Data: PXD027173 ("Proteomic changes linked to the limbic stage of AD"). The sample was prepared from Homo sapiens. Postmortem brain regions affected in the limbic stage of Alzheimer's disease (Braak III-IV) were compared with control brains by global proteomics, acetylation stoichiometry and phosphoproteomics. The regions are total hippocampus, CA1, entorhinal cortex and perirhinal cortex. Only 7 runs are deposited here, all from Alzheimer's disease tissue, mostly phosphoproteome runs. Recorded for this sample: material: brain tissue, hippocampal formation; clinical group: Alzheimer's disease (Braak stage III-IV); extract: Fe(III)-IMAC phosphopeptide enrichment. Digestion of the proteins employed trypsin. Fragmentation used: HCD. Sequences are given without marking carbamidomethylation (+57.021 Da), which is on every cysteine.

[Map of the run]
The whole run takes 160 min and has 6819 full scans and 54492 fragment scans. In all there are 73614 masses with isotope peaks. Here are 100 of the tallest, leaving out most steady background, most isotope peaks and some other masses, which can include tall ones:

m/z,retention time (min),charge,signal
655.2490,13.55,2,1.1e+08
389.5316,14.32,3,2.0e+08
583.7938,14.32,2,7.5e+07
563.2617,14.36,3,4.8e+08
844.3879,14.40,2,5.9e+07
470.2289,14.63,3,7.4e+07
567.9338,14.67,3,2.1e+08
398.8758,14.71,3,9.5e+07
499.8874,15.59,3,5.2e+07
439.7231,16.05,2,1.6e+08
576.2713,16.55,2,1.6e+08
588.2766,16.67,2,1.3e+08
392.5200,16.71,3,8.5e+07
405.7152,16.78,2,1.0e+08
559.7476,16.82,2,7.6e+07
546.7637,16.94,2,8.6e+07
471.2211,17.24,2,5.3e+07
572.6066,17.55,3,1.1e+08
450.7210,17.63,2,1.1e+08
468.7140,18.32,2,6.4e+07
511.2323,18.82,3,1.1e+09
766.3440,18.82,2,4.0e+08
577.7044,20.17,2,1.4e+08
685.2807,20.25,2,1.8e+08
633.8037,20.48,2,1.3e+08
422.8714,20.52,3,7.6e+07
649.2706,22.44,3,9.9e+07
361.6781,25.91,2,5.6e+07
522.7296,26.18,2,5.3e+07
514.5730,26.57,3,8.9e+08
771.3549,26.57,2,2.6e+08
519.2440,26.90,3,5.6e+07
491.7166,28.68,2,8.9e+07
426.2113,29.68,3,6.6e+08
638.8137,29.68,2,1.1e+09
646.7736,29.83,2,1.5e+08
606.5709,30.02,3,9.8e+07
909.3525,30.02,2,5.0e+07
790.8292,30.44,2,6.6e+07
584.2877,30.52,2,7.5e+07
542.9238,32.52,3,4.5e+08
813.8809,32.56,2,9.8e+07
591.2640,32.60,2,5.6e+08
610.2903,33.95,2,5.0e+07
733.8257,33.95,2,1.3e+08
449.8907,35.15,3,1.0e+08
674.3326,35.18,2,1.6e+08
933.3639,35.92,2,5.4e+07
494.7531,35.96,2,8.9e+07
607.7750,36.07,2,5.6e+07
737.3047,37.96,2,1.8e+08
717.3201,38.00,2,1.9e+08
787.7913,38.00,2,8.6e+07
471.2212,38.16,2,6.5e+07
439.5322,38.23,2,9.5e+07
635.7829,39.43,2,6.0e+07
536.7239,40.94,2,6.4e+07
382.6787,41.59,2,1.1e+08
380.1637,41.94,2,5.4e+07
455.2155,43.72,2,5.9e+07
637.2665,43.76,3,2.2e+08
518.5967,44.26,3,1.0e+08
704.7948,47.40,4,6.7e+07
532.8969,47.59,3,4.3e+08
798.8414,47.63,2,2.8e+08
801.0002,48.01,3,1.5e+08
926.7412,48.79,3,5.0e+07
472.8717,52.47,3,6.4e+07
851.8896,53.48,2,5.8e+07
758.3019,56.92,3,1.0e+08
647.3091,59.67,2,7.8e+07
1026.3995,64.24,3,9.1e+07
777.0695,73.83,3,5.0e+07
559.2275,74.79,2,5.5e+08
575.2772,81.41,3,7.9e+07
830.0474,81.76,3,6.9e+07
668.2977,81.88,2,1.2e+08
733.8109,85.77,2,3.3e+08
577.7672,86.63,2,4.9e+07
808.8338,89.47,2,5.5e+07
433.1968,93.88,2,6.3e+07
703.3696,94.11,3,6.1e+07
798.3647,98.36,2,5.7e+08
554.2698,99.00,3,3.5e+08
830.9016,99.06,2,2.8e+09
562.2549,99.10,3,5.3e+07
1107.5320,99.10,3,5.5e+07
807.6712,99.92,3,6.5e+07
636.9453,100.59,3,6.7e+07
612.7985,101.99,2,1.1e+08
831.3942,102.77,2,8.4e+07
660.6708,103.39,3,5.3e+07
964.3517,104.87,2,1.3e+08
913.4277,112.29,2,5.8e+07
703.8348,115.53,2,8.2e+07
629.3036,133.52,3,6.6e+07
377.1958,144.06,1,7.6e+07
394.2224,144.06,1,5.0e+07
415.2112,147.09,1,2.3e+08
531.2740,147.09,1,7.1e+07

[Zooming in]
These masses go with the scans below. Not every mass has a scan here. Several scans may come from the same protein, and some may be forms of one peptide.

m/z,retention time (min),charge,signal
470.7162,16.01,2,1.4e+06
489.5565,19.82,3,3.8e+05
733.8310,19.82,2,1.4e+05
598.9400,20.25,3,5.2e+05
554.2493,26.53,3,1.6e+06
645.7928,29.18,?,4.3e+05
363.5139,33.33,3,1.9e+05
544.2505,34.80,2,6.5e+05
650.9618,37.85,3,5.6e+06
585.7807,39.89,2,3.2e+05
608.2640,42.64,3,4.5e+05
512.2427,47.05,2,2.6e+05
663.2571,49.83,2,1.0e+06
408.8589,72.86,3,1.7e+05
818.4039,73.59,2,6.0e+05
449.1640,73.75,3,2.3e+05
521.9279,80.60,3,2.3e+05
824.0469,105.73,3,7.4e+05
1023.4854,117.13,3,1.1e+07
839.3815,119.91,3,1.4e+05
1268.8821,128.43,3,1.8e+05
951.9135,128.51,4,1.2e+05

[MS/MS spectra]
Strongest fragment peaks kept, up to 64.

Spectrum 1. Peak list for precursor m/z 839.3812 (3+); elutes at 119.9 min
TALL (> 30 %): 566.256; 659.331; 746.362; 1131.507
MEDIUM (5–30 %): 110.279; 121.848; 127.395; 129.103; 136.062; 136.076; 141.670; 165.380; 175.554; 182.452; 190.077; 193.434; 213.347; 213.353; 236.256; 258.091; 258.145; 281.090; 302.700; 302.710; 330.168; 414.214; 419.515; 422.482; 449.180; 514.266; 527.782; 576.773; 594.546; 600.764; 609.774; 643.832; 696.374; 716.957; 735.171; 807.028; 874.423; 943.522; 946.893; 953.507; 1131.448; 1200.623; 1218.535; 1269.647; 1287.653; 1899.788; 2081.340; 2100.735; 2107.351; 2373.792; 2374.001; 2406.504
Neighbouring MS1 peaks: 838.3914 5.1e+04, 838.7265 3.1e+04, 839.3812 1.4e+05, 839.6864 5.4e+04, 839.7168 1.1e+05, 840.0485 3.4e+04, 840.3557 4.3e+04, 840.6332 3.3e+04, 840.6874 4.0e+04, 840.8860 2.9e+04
Peptide call: LS(ph)PAYSLGSLTGASPCQSPCVQR (confidence 90%)
From: Pleckstrin homology-like domain family B member 1 (PHLDB1, Q86UU1)
Labelled peaks: 136.076: immonium Y | 258.091: int PC | 258.145: int SLG | 281.090: b2 | 330.168: y5^2+ | 449.180: b4 | 514.266: b5-H3PO4 | 566.256: y9^2+ | 600.764: y10-H2O^2+ | 609.774: y10^2+ | 659.331: y5 | 746.362: y6 | 874.423: y7 | 1131.507: y9 | 1200.623: b13-H3PO4 | 1218.535: y10 | 1287.653: b14-H3PO4

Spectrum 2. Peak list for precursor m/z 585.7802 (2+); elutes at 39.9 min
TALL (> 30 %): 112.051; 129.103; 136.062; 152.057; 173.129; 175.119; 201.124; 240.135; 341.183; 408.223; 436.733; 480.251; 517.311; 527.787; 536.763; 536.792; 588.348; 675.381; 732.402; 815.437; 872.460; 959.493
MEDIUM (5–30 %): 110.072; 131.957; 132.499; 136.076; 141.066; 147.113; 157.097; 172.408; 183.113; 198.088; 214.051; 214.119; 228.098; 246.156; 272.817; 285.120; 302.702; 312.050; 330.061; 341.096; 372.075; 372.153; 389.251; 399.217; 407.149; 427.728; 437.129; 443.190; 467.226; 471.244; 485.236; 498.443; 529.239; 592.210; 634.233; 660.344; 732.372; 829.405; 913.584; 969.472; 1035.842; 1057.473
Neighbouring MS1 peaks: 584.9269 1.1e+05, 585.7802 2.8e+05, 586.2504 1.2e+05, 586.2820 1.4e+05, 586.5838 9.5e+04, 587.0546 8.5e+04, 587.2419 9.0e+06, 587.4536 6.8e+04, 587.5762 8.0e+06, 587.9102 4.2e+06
Peptide call: LSGT(ph)GSAGATIR (confidence 99%)
From: Phosphoglucomutase-1 (PGM1, P36871)
Labelled peaks: 173.129: a2 | 175.119: y1 | 183.113: b2-H2O | 201.124: b2 | 240.135: b3-H2O | 341.183: b4-H3PO4 | 389.251: y3 | 408.223: y9-H3PO4^2+ | 436.733: y10-H3PO4^2+ | 480.251: y11-H3PO4^2+ | 485.236: b6-H3PO4 | 517.311: y5 | 529.239: y11^2+ | 536.792: precursor-H3PO4^2+ | 588.348: y6 | 675.381: y7 | 732.402: y8 | 815.437: y9-H3PO4 | 872.460: y10-H3PO4 | 959.493: y11-H3PO4 | 1057.473: y11

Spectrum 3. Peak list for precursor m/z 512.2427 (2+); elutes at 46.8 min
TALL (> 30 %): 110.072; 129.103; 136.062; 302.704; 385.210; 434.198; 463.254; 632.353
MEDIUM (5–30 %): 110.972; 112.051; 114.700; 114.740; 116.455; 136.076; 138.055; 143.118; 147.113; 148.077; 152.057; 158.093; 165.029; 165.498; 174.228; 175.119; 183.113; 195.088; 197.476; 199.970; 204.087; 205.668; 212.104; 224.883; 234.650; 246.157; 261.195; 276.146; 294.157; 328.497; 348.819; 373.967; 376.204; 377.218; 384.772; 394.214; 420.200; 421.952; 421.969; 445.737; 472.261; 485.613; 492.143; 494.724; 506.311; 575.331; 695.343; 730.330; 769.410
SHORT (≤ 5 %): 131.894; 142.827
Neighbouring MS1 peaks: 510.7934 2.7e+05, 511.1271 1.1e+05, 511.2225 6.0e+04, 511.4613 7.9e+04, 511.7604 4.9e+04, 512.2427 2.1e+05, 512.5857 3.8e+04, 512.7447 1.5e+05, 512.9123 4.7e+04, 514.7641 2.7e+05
Peptide call: no reliable match

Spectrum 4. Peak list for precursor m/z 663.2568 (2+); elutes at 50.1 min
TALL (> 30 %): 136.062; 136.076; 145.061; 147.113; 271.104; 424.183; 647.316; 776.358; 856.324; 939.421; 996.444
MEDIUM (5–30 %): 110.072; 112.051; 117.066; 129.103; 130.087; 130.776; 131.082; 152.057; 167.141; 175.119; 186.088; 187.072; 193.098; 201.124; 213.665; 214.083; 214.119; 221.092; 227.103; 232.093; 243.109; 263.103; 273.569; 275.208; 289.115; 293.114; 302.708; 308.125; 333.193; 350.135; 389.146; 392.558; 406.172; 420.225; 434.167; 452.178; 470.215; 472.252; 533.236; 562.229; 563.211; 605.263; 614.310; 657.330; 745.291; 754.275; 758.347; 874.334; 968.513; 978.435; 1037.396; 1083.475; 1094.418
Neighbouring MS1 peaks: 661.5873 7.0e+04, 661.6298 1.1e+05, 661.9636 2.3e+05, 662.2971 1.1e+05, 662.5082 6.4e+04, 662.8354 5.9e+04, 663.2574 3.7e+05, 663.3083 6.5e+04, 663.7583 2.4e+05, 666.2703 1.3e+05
Peptide call: SGSGYEGS(ph)TSWK (confidence 65%) or SGSGYEGST(ph)SWK (confidence 30%)
The site of the modification is ambiguous.
From: C-type lectin domain family 2 member L (CLEC2L, P0C7M8)
Labelled peaks for the leading candidate: 117.066: a2 | 129.103: y1-H2O | 130.087: y1-NH3 | 136.076: immonium Y | 145.061: b2 | 147.113: y1 | 187.072: int EG | 193.098: int GY-CO | 214.083: b3-H2O | 221.092: int GY | 232.093: b3 | 271.104: b4-H2O | 289.115: b4 | 293.114: int YE | 308.125: int SGY | 333.193: y2 | 350.135: int GYE | 420.225: y3 | 424.183: a5 | 434.167: b5-H2O | 452.178: b5 | 470.215: y8-H3PO4^2+ | 563.211: b6-H2O | 647.316: y6-H3PO4 | 745.291: y6 | 776.358: y7-H3PO4 | 856.324: y7-H2O | 874.334: y7 | 939.421: y8-H3PO4 | 996.444: y9-H3PO4 | 1037.396: y8 | 1083.475: y10-H3PO4 | 1094.418: y9

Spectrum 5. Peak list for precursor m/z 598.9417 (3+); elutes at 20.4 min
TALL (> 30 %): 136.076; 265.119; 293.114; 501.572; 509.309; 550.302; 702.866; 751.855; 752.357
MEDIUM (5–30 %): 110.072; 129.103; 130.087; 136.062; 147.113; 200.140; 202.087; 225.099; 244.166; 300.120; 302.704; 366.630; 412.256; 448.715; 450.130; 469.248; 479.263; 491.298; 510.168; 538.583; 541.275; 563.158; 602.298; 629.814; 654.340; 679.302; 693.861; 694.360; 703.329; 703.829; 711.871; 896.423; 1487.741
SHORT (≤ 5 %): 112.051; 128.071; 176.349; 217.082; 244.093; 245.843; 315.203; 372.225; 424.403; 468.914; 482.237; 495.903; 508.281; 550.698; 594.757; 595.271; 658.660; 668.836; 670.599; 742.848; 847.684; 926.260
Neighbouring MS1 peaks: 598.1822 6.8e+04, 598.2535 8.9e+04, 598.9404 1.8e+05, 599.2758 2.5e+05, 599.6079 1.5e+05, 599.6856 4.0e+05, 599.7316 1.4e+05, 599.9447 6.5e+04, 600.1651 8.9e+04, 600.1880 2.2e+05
Peptide call: YEPSDKDRQS(ph)PPPAK (confidence 99%)
From: Zinc finger CCCH domain-containing protein 18 (ZC3H18, Q86VM9)
Labelled peaks: 129.103: y1-H2O | 130.087: y1-NH3 | 136.076: immonium Y | 147.113: y1 | 200.140: y2-H2O | 265.119: a2 | 293.114: b2 | 300.120: int PSD | 315.203: y3 | 412.256: y4 | 501.572: y13^3+ | 509.309: y5 | 602.298: y10^2+ | 654.340: y12-H3PO4^2+ | 702.866: y13-H3PO4^2+ | 703.329: y12^2+ | 742.848: y13-H2O^2+ | 751.855: y13^2+ | 752.357: y13^2+ 13C

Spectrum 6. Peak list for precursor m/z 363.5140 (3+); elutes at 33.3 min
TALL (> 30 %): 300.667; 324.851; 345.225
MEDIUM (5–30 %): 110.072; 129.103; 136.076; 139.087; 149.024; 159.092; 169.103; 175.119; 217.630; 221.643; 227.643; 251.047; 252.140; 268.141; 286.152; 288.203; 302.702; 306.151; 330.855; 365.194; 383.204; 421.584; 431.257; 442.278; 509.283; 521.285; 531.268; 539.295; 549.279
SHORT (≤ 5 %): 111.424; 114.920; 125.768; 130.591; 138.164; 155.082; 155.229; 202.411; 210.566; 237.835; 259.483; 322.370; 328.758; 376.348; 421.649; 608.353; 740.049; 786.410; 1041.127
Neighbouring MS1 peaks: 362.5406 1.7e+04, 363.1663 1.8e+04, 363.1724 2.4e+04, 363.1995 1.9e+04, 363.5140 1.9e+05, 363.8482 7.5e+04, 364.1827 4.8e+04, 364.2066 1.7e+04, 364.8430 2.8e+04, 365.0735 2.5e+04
Peptide call: ERPPS(ph)PGLR (confidence 99%)
From: Pleckstrin homology-like domain family B member 1 (PHLDB1, Q86UU1)
Labelled peaks: 175.119: y1 | 221.643: y4^2+ | 268.141: b2-H2O | 286.152: b2 | 288.203: y2 | 330.855: precursor-H3PO4^3+ | 345.225: y3 | 365.194: b3-H2O | 383.204: b3 | 431.257: y8-H3PO4^2+ | 442.278: y4 | 549.279: b5-H3PO4 | 608.353: y6-H3PO4

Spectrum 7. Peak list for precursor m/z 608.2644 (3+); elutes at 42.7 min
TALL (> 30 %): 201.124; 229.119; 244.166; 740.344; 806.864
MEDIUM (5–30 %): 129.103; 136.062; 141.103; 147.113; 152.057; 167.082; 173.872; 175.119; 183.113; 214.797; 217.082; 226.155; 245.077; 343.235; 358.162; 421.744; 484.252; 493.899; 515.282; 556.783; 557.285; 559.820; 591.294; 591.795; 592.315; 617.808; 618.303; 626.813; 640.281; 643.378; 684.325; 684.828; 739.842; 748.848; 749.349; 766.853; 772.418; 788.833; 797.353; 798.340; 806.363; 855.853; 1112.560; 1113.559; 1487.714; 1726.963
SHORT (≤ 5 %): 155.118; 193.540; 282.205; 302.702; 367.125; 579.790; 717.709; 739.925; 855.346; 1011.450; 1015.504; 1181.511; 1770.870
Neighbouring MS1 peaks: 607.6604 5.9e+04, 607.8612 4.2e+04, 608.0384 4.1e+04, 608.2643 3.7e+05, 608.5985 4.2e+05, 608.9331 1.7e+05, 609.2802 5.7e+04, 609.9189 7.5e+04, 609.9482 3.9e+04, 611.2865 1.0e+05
Peptide call: LDEDAS(ph)PNEEKGDVPK (confidence 99%)
From: Kinesin light chain 2 (KLC2, Q9H0B6)
Labelled peaks: 129.103: y1-H2O | 147.113: y1 | 201.124: a2 | 217.082: int DE-CO | 226.155: y2-H2O | 229.119: b2 | 244.166: y2 | 245.077: int DE | 343.235: y3 | 358.162: b3 | 515.282: y5 | 556.783: y10^2+ | 591.294: y11-H3PO4^2+ | 591.795: y11-H3PO4^2+ 13C | 626.813: y12-H3PO4^2+ | 640.281: y11^2+ | 643.378: y6 | 684.325: y13-H3PO4^2+ | 748.848: y14-H3PO4^2+ | 749.349: y14-H3PO4^2+ 13C | 772.418: y7 | 788.833: y14-H2O^2+ | 806.363: y15-H3PO4^2+ | 806.864: y15-H3PO4^2+ 13C | 855.346: y15^2+ | 855.853: y15^2+ 13C | 1015.504: y9 | 1112.560: y10 | 1113.559: y10 13C

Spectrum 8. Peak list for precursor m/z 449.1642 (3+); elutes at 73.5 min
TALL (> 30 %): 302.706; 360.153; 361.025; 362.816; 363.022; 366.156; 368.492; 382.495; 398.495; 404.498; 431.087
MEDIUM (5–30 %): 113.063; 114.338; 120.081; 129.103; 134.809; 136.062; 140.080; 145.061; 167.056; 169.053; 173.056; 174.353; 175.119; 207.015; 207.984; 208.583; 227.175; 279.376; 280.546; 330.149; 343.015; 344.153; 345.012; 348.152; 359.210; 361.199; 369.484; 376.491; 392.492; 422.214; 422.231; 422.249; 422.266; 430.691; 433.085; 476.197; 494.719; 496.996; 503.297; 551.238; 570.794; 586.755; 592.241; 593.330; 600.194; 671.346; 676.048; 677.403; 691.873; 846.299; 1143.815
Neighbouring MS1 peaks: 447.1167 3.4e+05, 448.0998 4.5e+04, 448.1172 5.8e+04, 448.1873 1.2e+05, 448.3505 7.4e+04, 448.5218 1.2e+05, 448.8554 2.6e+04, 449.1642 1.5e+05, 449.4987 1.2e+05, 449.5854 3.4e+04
Peptide call: unassigned

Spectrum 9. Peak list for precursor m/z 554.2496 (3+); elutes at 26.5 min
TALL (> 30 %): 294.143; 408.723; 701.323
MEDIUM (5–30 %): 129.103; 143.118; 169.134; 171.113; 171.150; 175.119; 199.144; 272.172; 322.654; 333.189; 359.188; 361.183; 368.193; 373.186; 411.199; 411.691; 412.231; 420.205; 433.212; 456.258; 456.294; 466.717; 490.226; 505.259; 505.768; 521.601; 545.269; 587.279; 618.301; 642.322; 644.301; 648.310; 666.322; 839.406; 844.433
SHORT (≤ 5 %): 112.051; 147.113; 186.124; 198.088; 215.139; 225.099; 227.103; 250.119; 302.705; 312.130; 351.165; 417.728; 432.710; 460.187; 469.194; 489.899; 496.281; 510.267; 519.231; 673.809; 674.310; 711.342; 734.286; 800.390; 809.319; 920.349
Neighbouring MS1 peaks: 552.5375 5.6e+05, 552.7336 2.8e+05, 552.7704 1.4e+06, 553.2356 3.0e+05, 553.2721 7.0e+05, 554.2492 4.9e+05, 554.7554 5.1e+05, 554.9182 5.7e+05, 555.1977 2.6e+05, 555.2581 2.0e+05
Peptide call: VVSHSSS(ph)PVGGPEGER (confidence 70%) or VVSHSS(ph)SPVGGPEGER (confidence 25%)
The site of the modification is ambiguous.
From: G protein-regulated inducer of neurite outgrowth 3 (GPRIN3, Q6ZVF9)
Labelled peaks for the leading candidate: 171.150: a2 | 175.119: y1 | 199.144: b2 | 225.099: int SH | 227.103: int PE | 294.143: y5^2+ | 312.130: int SHS | 322.654: y6^2+ | 351.165: y7^2+ | 361.183: y3 | 411.199: int VSHS | 490.226: y4 | 510.267: b5 | 587.279: y5 | 644.301: y6 | 666.322: b7-H3PO4 | 701.323: y7 | 800.390: y8

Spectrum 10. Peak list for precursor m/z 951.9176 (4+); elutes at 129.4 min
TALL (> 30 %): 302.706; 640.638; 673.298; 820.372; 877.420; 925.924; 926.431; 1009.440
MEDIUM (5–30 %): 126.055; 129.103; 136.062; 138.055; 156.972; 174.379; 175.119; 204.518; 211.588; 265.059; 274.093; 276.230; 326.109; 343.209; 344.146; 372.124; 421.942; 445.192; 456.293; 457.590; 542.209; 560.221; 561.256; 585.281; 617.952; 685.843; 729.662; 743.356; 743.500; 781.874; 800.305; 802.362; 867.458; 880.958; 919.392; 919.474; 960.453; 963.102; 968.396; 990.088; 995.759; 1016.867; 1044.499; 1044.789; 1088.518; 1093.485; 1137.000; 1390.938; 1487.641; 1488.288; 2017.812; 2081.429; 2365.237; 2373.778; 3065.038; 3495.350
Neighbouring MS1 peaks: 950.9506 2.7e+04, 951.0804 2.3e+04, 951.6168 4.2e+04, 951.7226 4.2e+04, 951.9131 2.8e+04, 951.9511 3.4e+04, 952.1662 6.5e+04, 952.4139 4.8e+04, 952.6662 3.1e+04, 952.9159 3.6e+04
Peptide call: DTLDDLFPNEDEQSPAPS(ph)PGGGDVSGQHGGYEIPAR (confidence 90%)
From: Kinesin light chain 2 (KLC2, Q9H0B6)
Labelled peaks: 175.119: y1 | 265.059: int PS(ph) | 343.209: y3 | 344.146: int LDD | 445.192: b4 | 456.293: y4 | 542.209: b5-H2O | 560.221: b5 | 585.281: y18^3+ | 673.298: b6 | 685.843: y13^2+ | 743.356: y14^2+ | 802.362: b7-H2O | 820.372: b7 | 877.420: y18^2+ | 960.453: y20-H3PO4^2+ | 995.759: y29^3+ | 1009.440: y20^2+ | 1044.499: y22-H3PO4^2+ | 1044.789: y30^3+ | 1093.485: y22^2+ | 1137.000: y23^2+

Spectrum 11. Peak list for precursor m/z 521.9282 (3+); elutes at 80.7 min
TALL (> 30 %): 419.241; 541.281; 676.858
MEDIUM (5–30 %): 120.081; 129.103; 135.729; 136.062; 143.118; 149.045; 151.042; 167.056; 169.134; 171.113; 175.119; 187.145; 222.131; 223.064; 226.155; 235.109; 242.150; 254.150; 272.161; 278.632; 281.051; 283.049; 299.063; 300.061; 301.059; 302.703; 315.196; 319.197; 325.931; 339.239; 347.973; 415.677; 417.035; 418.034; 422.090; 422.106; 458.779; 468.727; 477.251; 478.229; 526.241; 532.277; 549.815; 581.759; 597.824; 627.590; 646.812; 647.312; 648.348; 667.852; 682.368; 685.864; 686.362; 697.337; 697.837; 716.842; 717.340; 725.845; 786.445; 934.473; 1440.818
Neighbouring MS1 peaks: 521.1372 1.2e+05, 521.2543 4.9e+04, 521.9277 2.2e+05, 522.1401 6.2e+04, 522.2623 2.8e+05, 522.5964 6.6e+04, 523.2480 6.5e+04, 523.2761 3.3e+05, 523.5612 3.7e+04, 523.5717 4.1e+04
Peptide call: IGTLQDRPPS(ph)PFR (confidence 99%)
From: Pleckstrin homology-like domain family B member 1 (PHLDB1, Q86UU1)
Labelled peaks: 120.081: immonium F | 143.118: a2 | 171.113: b2 | 175.119: y1 | 242.150: int LQ | 254.150: b3-H2O | 272.161: b3 | 419.241: y3 | 468.727: y7^2+ | 477.251: y8-H3PO4^2+ | 526.241: y8^2+ | 541.281: y9-H3PO4^2+ | 581.759: y9-NH3^2+ | 597.824: y10-H3PO4^2+ | 646.812: y10^2+ | 647.312: y10^2+ 13C | 648.348: y11-H3PO4^2+ | 676.858: y12-H3PO4^2+ | 682.368: y6-H3PO4 | 697.337: y11^2+ | 697.837: y11^2+ 13C | 716.842: y12-H2O^2+ | 717.340: y12-NH3^2+ | 725.845: y12^2+

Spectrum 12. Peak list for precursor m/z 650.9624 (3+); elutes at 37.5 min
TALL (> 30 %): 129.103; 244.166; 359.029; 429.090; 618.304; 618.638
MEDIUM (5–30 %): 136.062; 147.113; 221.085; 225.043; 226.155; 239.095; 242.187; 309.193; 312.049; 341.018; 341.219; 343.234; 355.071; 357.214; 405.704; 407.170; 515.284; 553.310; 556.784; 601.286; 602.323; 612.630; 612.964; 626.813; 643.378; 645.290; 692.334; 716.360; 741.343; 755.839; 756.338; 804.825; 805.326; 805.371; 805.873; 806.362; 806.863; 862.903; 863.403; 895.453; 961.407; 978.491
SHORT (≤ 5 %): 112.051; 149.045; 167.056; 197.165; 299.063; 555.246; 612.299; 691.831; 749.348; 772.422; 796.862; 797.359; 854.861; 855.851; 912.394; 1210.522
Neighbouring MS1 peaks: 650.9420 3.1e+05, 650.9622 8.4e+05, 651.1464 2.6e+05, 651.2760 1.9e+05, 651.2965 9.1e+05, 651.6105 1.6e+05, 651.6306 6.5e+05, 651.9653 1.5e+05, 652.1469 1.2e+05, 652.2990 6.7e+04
Against scan 7, the neutral mass is about 128.09 Da heavier. Shared peaks include scan 7's y1, y2, y3, y5, y6, y7 and y10^2+. Moved by the same mass: scan 7's b2 to 357.214 (b3 here).
Peptide call: KLDEDAS(ph)PNEEKGDVPK (confidence 99%)
From: Kinesin light chain 2 (KLC2, Q9H0B6)
Labelled peaks: 129.103: y1-H2O | 147.113: y1 | 226.155: y2-H2O | 242.187: b2 | 244.166: y2 | 343.234: y3 | 357.214: b3 | 515.284: y5 | 556.784: y10^2+ | 601.286: b5 | 618.304: precursor-H3PO4^3+ | 626.813: y12-H3PO4^2+ | 643.378: y6 | 645.290: precursor-NH3^3+ | 741.343: b7-H3PO4 | 755.839: b14-H3PO4^2+ | 756.338: b14-H3PO4^2+ 13C | 772.422: y7 | 804.825: b14^2+ | 805.326: b14^2+ 13C | 805.371: b15-H3PO4^2+ | 806.362: y15-H3PO4^2+ | 806.863: y15-H3PO4^2+ 13C | 862.903: y16-H3PO4^2+ | 863.403: y16-H3PO4^2+ 13C | 1210.522: b11-H3PO4

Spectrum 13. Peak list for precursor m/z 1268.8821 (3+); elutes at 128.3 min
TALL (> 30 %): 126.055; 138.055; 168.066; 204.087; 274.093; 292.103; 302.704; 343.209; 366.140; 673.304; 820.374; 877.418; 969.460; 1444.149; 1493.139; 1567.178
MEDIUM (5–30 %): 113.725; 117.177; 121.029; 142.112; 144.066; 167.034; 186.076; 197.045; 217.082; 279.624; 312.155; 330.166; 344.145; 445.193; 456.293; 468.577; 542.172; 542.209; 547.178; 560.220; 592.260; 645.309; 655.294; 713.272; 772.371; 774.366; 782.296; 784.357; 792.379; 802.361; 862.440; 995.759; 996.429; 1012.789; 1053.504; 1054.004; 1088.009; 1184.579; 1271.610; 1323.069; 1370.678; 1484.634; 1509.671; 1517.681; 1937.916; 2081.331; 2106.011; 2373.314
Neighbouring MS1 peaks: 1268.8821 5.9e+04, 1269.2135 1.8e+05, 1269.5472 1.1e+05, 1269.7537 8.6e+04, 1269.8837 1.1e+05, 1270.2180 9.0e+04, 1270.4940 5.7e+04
Same neutral mass as scan 10, at another charge. A modification may sit on another residue here, which would move the fragments between the two sites. Recurring here: scan 10's b4, b5, b6, b7, y3, y4 and y18^2+.
Peptide call: DTLDDLFPNEDEQS(ph)PAPSPGGGDVSGQHGGYEIPAR (confidence 90%)
From: Kinesin light chain 2 (KLC2, Q9H0B6)
Labelled peaks: 217.082: b2 | 312.155: b3-H2O | 330.166: b3 | 343.209: y3 | 344.145: int LDD | 445.193: b4 | 456.293: y4 | 542.209: b5-H2O | 560.220: b5 | 645.309: a6 | 655.294: b6-H2O | 673.304: b6 | 713.272: int PNEDEQ | 792.379: a7 | 802.361: b7-H2O | 820.374: b7 | 862.440: y8 | 877.418: y18^2+ | 969.460: y20^2+ | 1053.504: y22^2+ | 1054.004: y22^2+ 13C | 1088.009: y23-H3PO4^2+ | 1184.579: y11 | 1271.610: y12 | 1323.069: y26^2+ | 1370.678: y13 | 1444.149: y29-H3PO4^2+ | 1484.634: y29-NH3^2+ | 1493.139: y29^2+ | 1517.681: y30-H3PO4^2+ | 1937.916: y20 | 2106.011: y22

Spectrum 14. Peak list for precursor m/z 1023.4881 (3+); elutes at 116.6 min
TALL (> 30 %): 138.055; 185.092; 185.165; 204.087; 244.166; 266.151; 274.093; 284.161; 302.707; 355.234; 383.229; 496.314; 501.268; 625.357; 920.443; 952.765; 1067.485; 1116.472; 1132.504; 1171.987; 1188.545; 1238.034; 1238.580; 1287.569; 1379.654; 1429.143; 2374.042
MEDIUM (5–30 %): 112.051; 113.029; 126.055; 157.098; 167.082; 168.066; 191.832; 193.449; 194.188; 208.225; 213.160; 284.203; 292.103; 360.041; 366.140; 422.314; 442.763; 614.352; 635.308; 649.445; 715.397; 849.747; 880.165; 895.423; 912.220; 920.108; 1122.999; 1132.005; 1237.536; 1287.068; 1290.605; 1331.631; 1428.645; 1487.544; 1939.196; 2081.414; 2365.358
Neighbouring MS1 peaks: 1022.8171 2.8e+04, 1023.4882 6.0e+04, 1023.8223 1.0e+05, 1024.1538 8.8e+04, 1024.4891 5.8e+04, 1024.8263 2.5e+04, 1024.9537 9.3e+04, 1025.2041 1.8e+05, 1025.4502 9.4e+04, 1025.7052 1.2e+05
Peptide call: no reliable match

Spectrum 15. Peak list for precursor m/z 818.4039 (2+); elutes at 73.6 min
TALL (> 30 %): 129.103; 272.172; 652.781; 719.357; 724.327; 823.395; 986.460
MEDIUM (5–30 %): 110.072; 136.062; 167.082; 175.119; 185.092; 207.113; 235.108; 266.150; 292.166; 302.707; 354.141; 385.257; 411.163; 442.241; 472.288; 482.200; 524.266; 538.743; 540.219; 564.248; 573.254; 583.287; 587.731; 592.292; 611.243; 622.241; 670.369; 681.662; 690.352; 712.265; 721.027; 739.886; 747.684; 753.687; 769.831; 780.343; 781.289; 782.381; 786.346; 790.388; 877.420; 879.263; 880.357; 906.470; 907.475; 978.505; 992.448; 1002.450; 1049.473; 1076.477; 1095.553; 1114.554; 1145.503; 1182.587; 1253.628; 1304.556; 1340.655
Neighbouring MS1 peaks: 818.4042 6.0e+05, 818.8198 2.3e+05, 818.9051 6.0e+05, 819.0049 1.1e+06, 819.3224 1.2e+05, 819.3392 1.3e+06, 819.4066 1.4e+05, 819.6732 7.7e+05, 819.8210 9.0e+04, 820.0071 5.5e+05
Peptide call: GAAPSASSTPTIIAS(ph)PK (confidence 60%)
From: Gamma-aminobutyric acid receptor subunit alpha-3 (GABRA3, P34903), if the peptide is right
Labelled peaks: 129.103: y1-H2O | 411.163: y3 | 482.200: y4 | 690.352: y6-H2O | 906.470: y8

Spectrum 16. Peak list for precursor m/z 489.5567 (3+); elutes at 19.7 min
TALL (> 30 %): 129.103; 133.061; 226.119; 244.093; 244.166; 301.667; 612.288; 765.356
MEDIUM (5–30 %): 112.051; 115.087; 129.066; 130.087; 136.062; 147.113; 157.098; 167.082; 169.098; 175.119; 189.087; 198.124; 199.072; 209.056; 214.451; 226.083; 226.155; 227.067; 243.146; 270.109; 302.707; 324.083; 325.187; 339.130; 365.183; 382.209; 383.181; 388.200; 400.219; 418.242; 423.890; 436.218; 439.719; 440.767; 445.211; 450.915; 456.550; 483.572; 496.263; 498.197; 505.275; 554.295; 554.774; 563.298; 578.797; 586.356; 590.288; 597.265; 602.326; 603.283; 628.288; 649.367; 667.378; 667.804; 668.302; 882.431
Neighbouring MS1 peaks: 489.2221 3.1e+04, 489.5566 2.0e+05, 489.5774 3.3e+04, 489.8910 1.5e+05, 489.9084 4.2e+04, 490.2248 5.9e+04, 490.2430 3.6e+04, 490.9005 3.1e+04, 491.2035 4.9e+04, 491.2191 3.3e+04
Peptide call: DQDTNKPAVSS(ph)PK (confidence 90%) or DQDTNKPAVS(ph)SPK (confidence 10%)
The site of the modification is ambiguous.
From: Microtubule-associated tumor suppressor candidate 2 (MTUS2, Q5JR59)
Labelled peaks for the leading candidate: 129.103: y1-H2O | 130.087: y1-NH3 | 147.113: y1 | 157.098: y3-H3PO4^2+ | 226.083: b2-H2O | 226.155: y2-H2O | 227.067: b2-NH3 | 244.093: b2 | 244.166: y2 | 383.181: y7^2+ | 400.219: y4-H3PO4 | 498.197: y4 | 554.774: y10^2+ | 563.298: y11-H3PO4^2+ | 597.265: y5 | 603.283: y11-H2O^2+ | 612.288: y11^2+ | 667.378: y7-H3PO4 | 667.804: y12-NH3^2+ | 668.302: y6 | 765.356: y7

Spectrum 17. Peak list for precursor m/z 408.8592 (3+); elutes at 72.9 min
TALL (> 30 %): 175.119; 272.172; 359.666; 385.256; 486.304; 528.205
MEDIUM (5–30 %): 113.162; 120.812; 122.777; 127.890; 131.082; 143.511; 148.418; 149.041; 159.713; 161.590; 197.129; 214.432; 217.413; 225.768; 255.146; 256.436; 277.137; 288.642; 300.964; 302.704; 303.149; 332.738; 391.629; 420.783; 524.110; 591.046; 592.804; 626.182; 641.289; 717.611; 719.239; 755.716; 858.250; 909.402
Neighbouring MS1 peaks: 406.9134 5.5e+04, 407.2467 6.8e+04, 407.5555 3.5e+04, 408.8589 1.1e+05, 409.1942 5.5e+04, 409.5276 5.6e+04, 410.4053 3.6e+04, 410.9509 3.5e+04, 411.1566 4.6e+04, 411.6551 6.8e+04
Peptide call: S(ph)ASADNLTLPR (confidence 60%) or SAS(ph)ADNLTLPR (confidence 40%)
The site of the modification is ambiguous.
From: Cyclin-Y (CCNY, Q8ND76)
Labelled peaks for the leading candidate: 175.119: y1 | 255.146: y2-NH3 | 272.172: y2 | 385.256: y3 | 486.304: y4 | 528.205: b6-H3PO4 | 626.182: b6 | 641.289: b7-H3PO4

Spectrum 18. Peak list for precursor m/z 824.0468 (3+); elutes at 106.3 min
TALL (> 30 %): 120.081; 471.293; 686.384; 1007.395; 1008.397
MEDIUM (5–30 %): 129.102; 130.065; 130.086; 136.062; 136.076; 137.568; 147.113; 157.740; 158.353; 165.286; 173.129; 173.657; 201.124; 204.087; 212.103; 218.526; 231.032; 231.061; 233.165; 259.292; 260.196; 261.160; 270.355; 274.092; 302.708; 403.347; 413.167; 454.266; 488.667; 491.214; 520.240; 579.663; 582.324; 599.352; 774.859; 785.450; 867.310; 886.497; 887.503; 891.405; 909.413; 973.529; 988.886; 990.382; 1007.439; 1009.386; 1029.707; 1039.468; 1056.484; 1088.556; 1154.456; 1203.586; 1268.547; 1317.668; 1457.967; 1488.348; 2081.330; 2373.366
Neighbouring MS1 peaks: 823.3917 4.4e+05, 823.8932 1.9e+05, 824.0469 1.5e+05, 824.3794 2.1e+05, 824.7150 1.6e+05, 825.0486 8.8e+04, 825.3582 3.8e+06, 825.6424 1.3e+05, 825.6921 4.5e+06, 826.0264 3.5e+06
Peptide call: KYSSCS(ph)TIFLDDSTVSQPNLK (confidence 30%) or KYS(ph)SCSTIFLDDSTVSQPNLK (confidence 30%) or KYSS(ph)CSTIFLDDSTVSQPNLK (confidence 30%) or KYSSCST(ph)IFLDDSTVSQPNLK (confidence 10%)
The site of the modification is ambiguous.
From: Cyclin-Y (CCNY, Q8ND76)
Labelled peaks for the leading candidate: 120.081: immonium F | 129.102: y1-H2O | 130.086: y1-NH3 | 136.076: immonium Y | 147.113: y1 | 173.129: int TV-CO | 201.124: int TV | 212.103: int PN | 231.061: int DD | 233.165: int IF-CO | 260.196: y2 | 261.160: int IF | 454.266: y4-NH3 | 471.293: y4 | 491.214: int FLDD | 582.324: y5-NH3 | 599.352: y5 | 686.384: y6 | 785.450: y7 | 886.497: y8 | 887.503: y8 13C | 909.413: b8-H3PO4 | 973.529: y9 | 1007.395: b8 | 1008.397: b8 13C | 1056.484: b9-H3PO4 | 1088.556: y10 | 1154.456: b9 | 1203.586: y11

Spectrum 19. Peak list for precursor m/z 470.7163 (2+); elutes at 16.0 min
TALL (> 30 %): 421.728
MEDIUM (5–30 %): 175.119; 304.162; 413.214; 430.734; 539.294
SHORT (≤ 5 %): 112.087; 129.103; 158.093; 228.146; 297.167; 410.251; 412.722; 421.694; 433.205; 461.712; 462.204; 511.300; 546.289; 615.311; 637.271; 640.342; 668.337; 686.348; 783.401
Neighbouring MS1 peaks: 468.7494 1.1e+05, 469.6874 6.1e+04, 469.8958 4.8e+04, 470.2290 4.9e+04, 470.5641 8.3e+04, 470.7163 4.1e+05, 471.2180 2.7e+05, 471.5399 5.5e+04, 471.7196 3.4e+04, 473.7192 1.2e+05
Peptide call: RAS(ph)LEER (confidence 99%)
From: Peroxisome biogenesis factor 10 (PEX10, O60683)
Labelled peaks: 112.087: immonium R-NH3 | 158.093: y1-NH3 | 175.119: y1 | 228.146: b2 | 297.167: b3-H3PO4 | 304.162: y2 | 410.251: b4-H3PO4 | 421.728: precursor-H3PO4^2+ | 433.205: y3 | 461.712: precursor-H2O^2+ | 462.204: precursor-NH3^2+ | 539.294: b5-H3PO4 | 546.289: y4 | 615.311: y5-H3PO4 | 637.271: b5 | 668.337: b6-H3PO4 | 686.348: y6-H3PO4

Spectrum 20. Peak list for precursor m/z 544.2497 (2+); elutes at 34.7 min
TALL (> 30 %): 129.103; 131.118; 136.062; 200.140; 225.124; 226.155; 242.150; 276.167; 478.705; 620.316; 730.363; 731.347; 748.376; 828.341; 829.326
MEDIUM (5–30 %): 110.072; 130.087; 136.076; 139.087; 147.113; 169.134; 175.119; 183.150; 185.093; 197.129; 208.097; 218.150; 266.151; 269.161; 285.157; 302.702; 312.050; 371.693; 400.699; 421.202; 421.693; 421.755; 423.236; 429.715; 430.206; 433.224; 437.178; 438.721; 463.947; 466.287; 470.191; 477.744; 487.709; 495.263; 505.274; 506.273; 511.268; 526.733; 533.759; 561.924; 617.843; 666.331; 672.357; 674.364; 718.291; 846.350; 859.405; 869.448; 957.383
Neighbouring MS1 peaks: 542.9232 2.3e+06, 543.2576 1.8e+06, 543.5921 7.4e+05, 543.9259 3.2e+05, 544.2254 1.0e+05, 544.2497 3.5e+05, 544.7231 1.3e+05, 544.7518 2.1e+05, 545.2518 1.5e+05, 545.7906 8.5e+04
Peptide call: IQQNT(ph)FTR (confidence 99%)
From: Filamin-A (FLNA, P21333) (or a close relative)
Labelled peaks: 175.119: y1 | 225.124: b2-NH3 | 242.150: b2 | 276.167: y2 | 423.236: y3 | 438.721: y7-H3PO4^2+ | 478.705: y7-H2O^2+ | 487.709: y7^2+ | 495.263: precursor-H3PO4^2+ | 506.273: y4-H3PO4 | 620.316: y5-H3PO4 | 718.291: y5 | 748.376: y6-H3PO4 | 828.341: y6-H2O | 829.326: y6-NH3 | 846.350: y6 | 957.383: y7-NH3

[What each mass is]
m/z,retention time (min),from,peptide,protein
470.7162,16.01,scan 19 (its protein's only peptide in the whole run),RAS(ph)LEER,PEX10 (rests on one peptide)
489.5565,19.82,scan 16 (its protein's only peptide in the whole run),DQDTNKPAVSS(ph)PK (site uncertain),MTUS2 (rests on one peptide)
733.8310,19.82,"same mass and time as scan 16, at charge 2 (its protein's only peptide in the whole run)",DQDTNKPAVSS(ph)PK (site uncertain),MTUS2 (rests on one peptide)
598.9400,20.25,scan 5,YEPSDKDRQS(ph)PPPAK,ZC3H18
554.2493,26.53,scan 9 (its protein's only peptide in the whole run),VVSHSSS(ph)PVGGPEGER (site uncertain),GPRIN3 (rests on one peptide)
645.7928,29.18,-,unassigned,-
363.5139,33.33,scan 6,ERPPS(ph)PGLR,PHLDB1
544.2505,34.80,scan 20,IQQNT(ph)FTR,FLNA (or a close relative)
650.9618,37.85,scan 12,KLDEDAS(ph)PNEEKGDVPK,KLC2
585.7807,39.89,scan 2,LSGT(ph)GSAGATIR,PGM1
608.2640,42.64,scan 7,LDEDAS(ph)PNEEKGDVPK,KLC2
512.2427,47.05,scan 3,unassigned,-
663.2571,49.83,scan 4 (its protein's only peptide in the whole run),SGSGYEGS(ph)TSWK (site uncertain),CLEC2L (rests on one peptide)
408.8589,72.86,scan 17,S(ph)ASADNLTLPR (site uncertain),CCNY
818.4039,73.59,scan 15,GAAPSASSTPTIIAS(ph)PK (uncertain),"GABRA3, if the peptide is right"
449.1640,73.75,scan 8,unassigned,-
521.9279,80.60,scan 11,IGTLQDRPPS(ph)PFR,PHLDB1
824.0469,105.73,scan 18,KYSSCS(ph)TIFLDDSTVSQPNLK (site uncertain),CCNY
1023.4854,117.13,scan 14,unassigned,-
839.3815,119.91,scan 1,LS(ph)PAYSLGSLTGASPCQSPCVQR,PHLDB1
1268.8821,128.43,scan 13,DTLDDLFPNEDEQS(ph)PAPSPGGGDVSGQHGGYEIPAR,KLC2
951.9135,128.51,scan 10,DTLDDLFPNEDEQSPAPS(ph)PGGGDVSGQHGGYEIPAR,KLC2

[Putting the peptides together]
- Scans 1, 6 and 11: 3 peptides of Pleckstrin homology-like domain family B member 1 (PHLDB1, Q86UU1). These scans cover residues 320-328, 395-407 and 538-560 of its 1377 residues.
- Scans 7, 10, 12 and 13: 3 peptides of Kinesin light chain 2 (KLC2, Q9H0B6). These scans cover residues 145-197 of its 622 residues.
- Scans 17 and 18: 2 peptides of Cyclin-Y (CCNY, Q8ND76). These scans cover residues 97-117 and 324-334 of its 341 residues.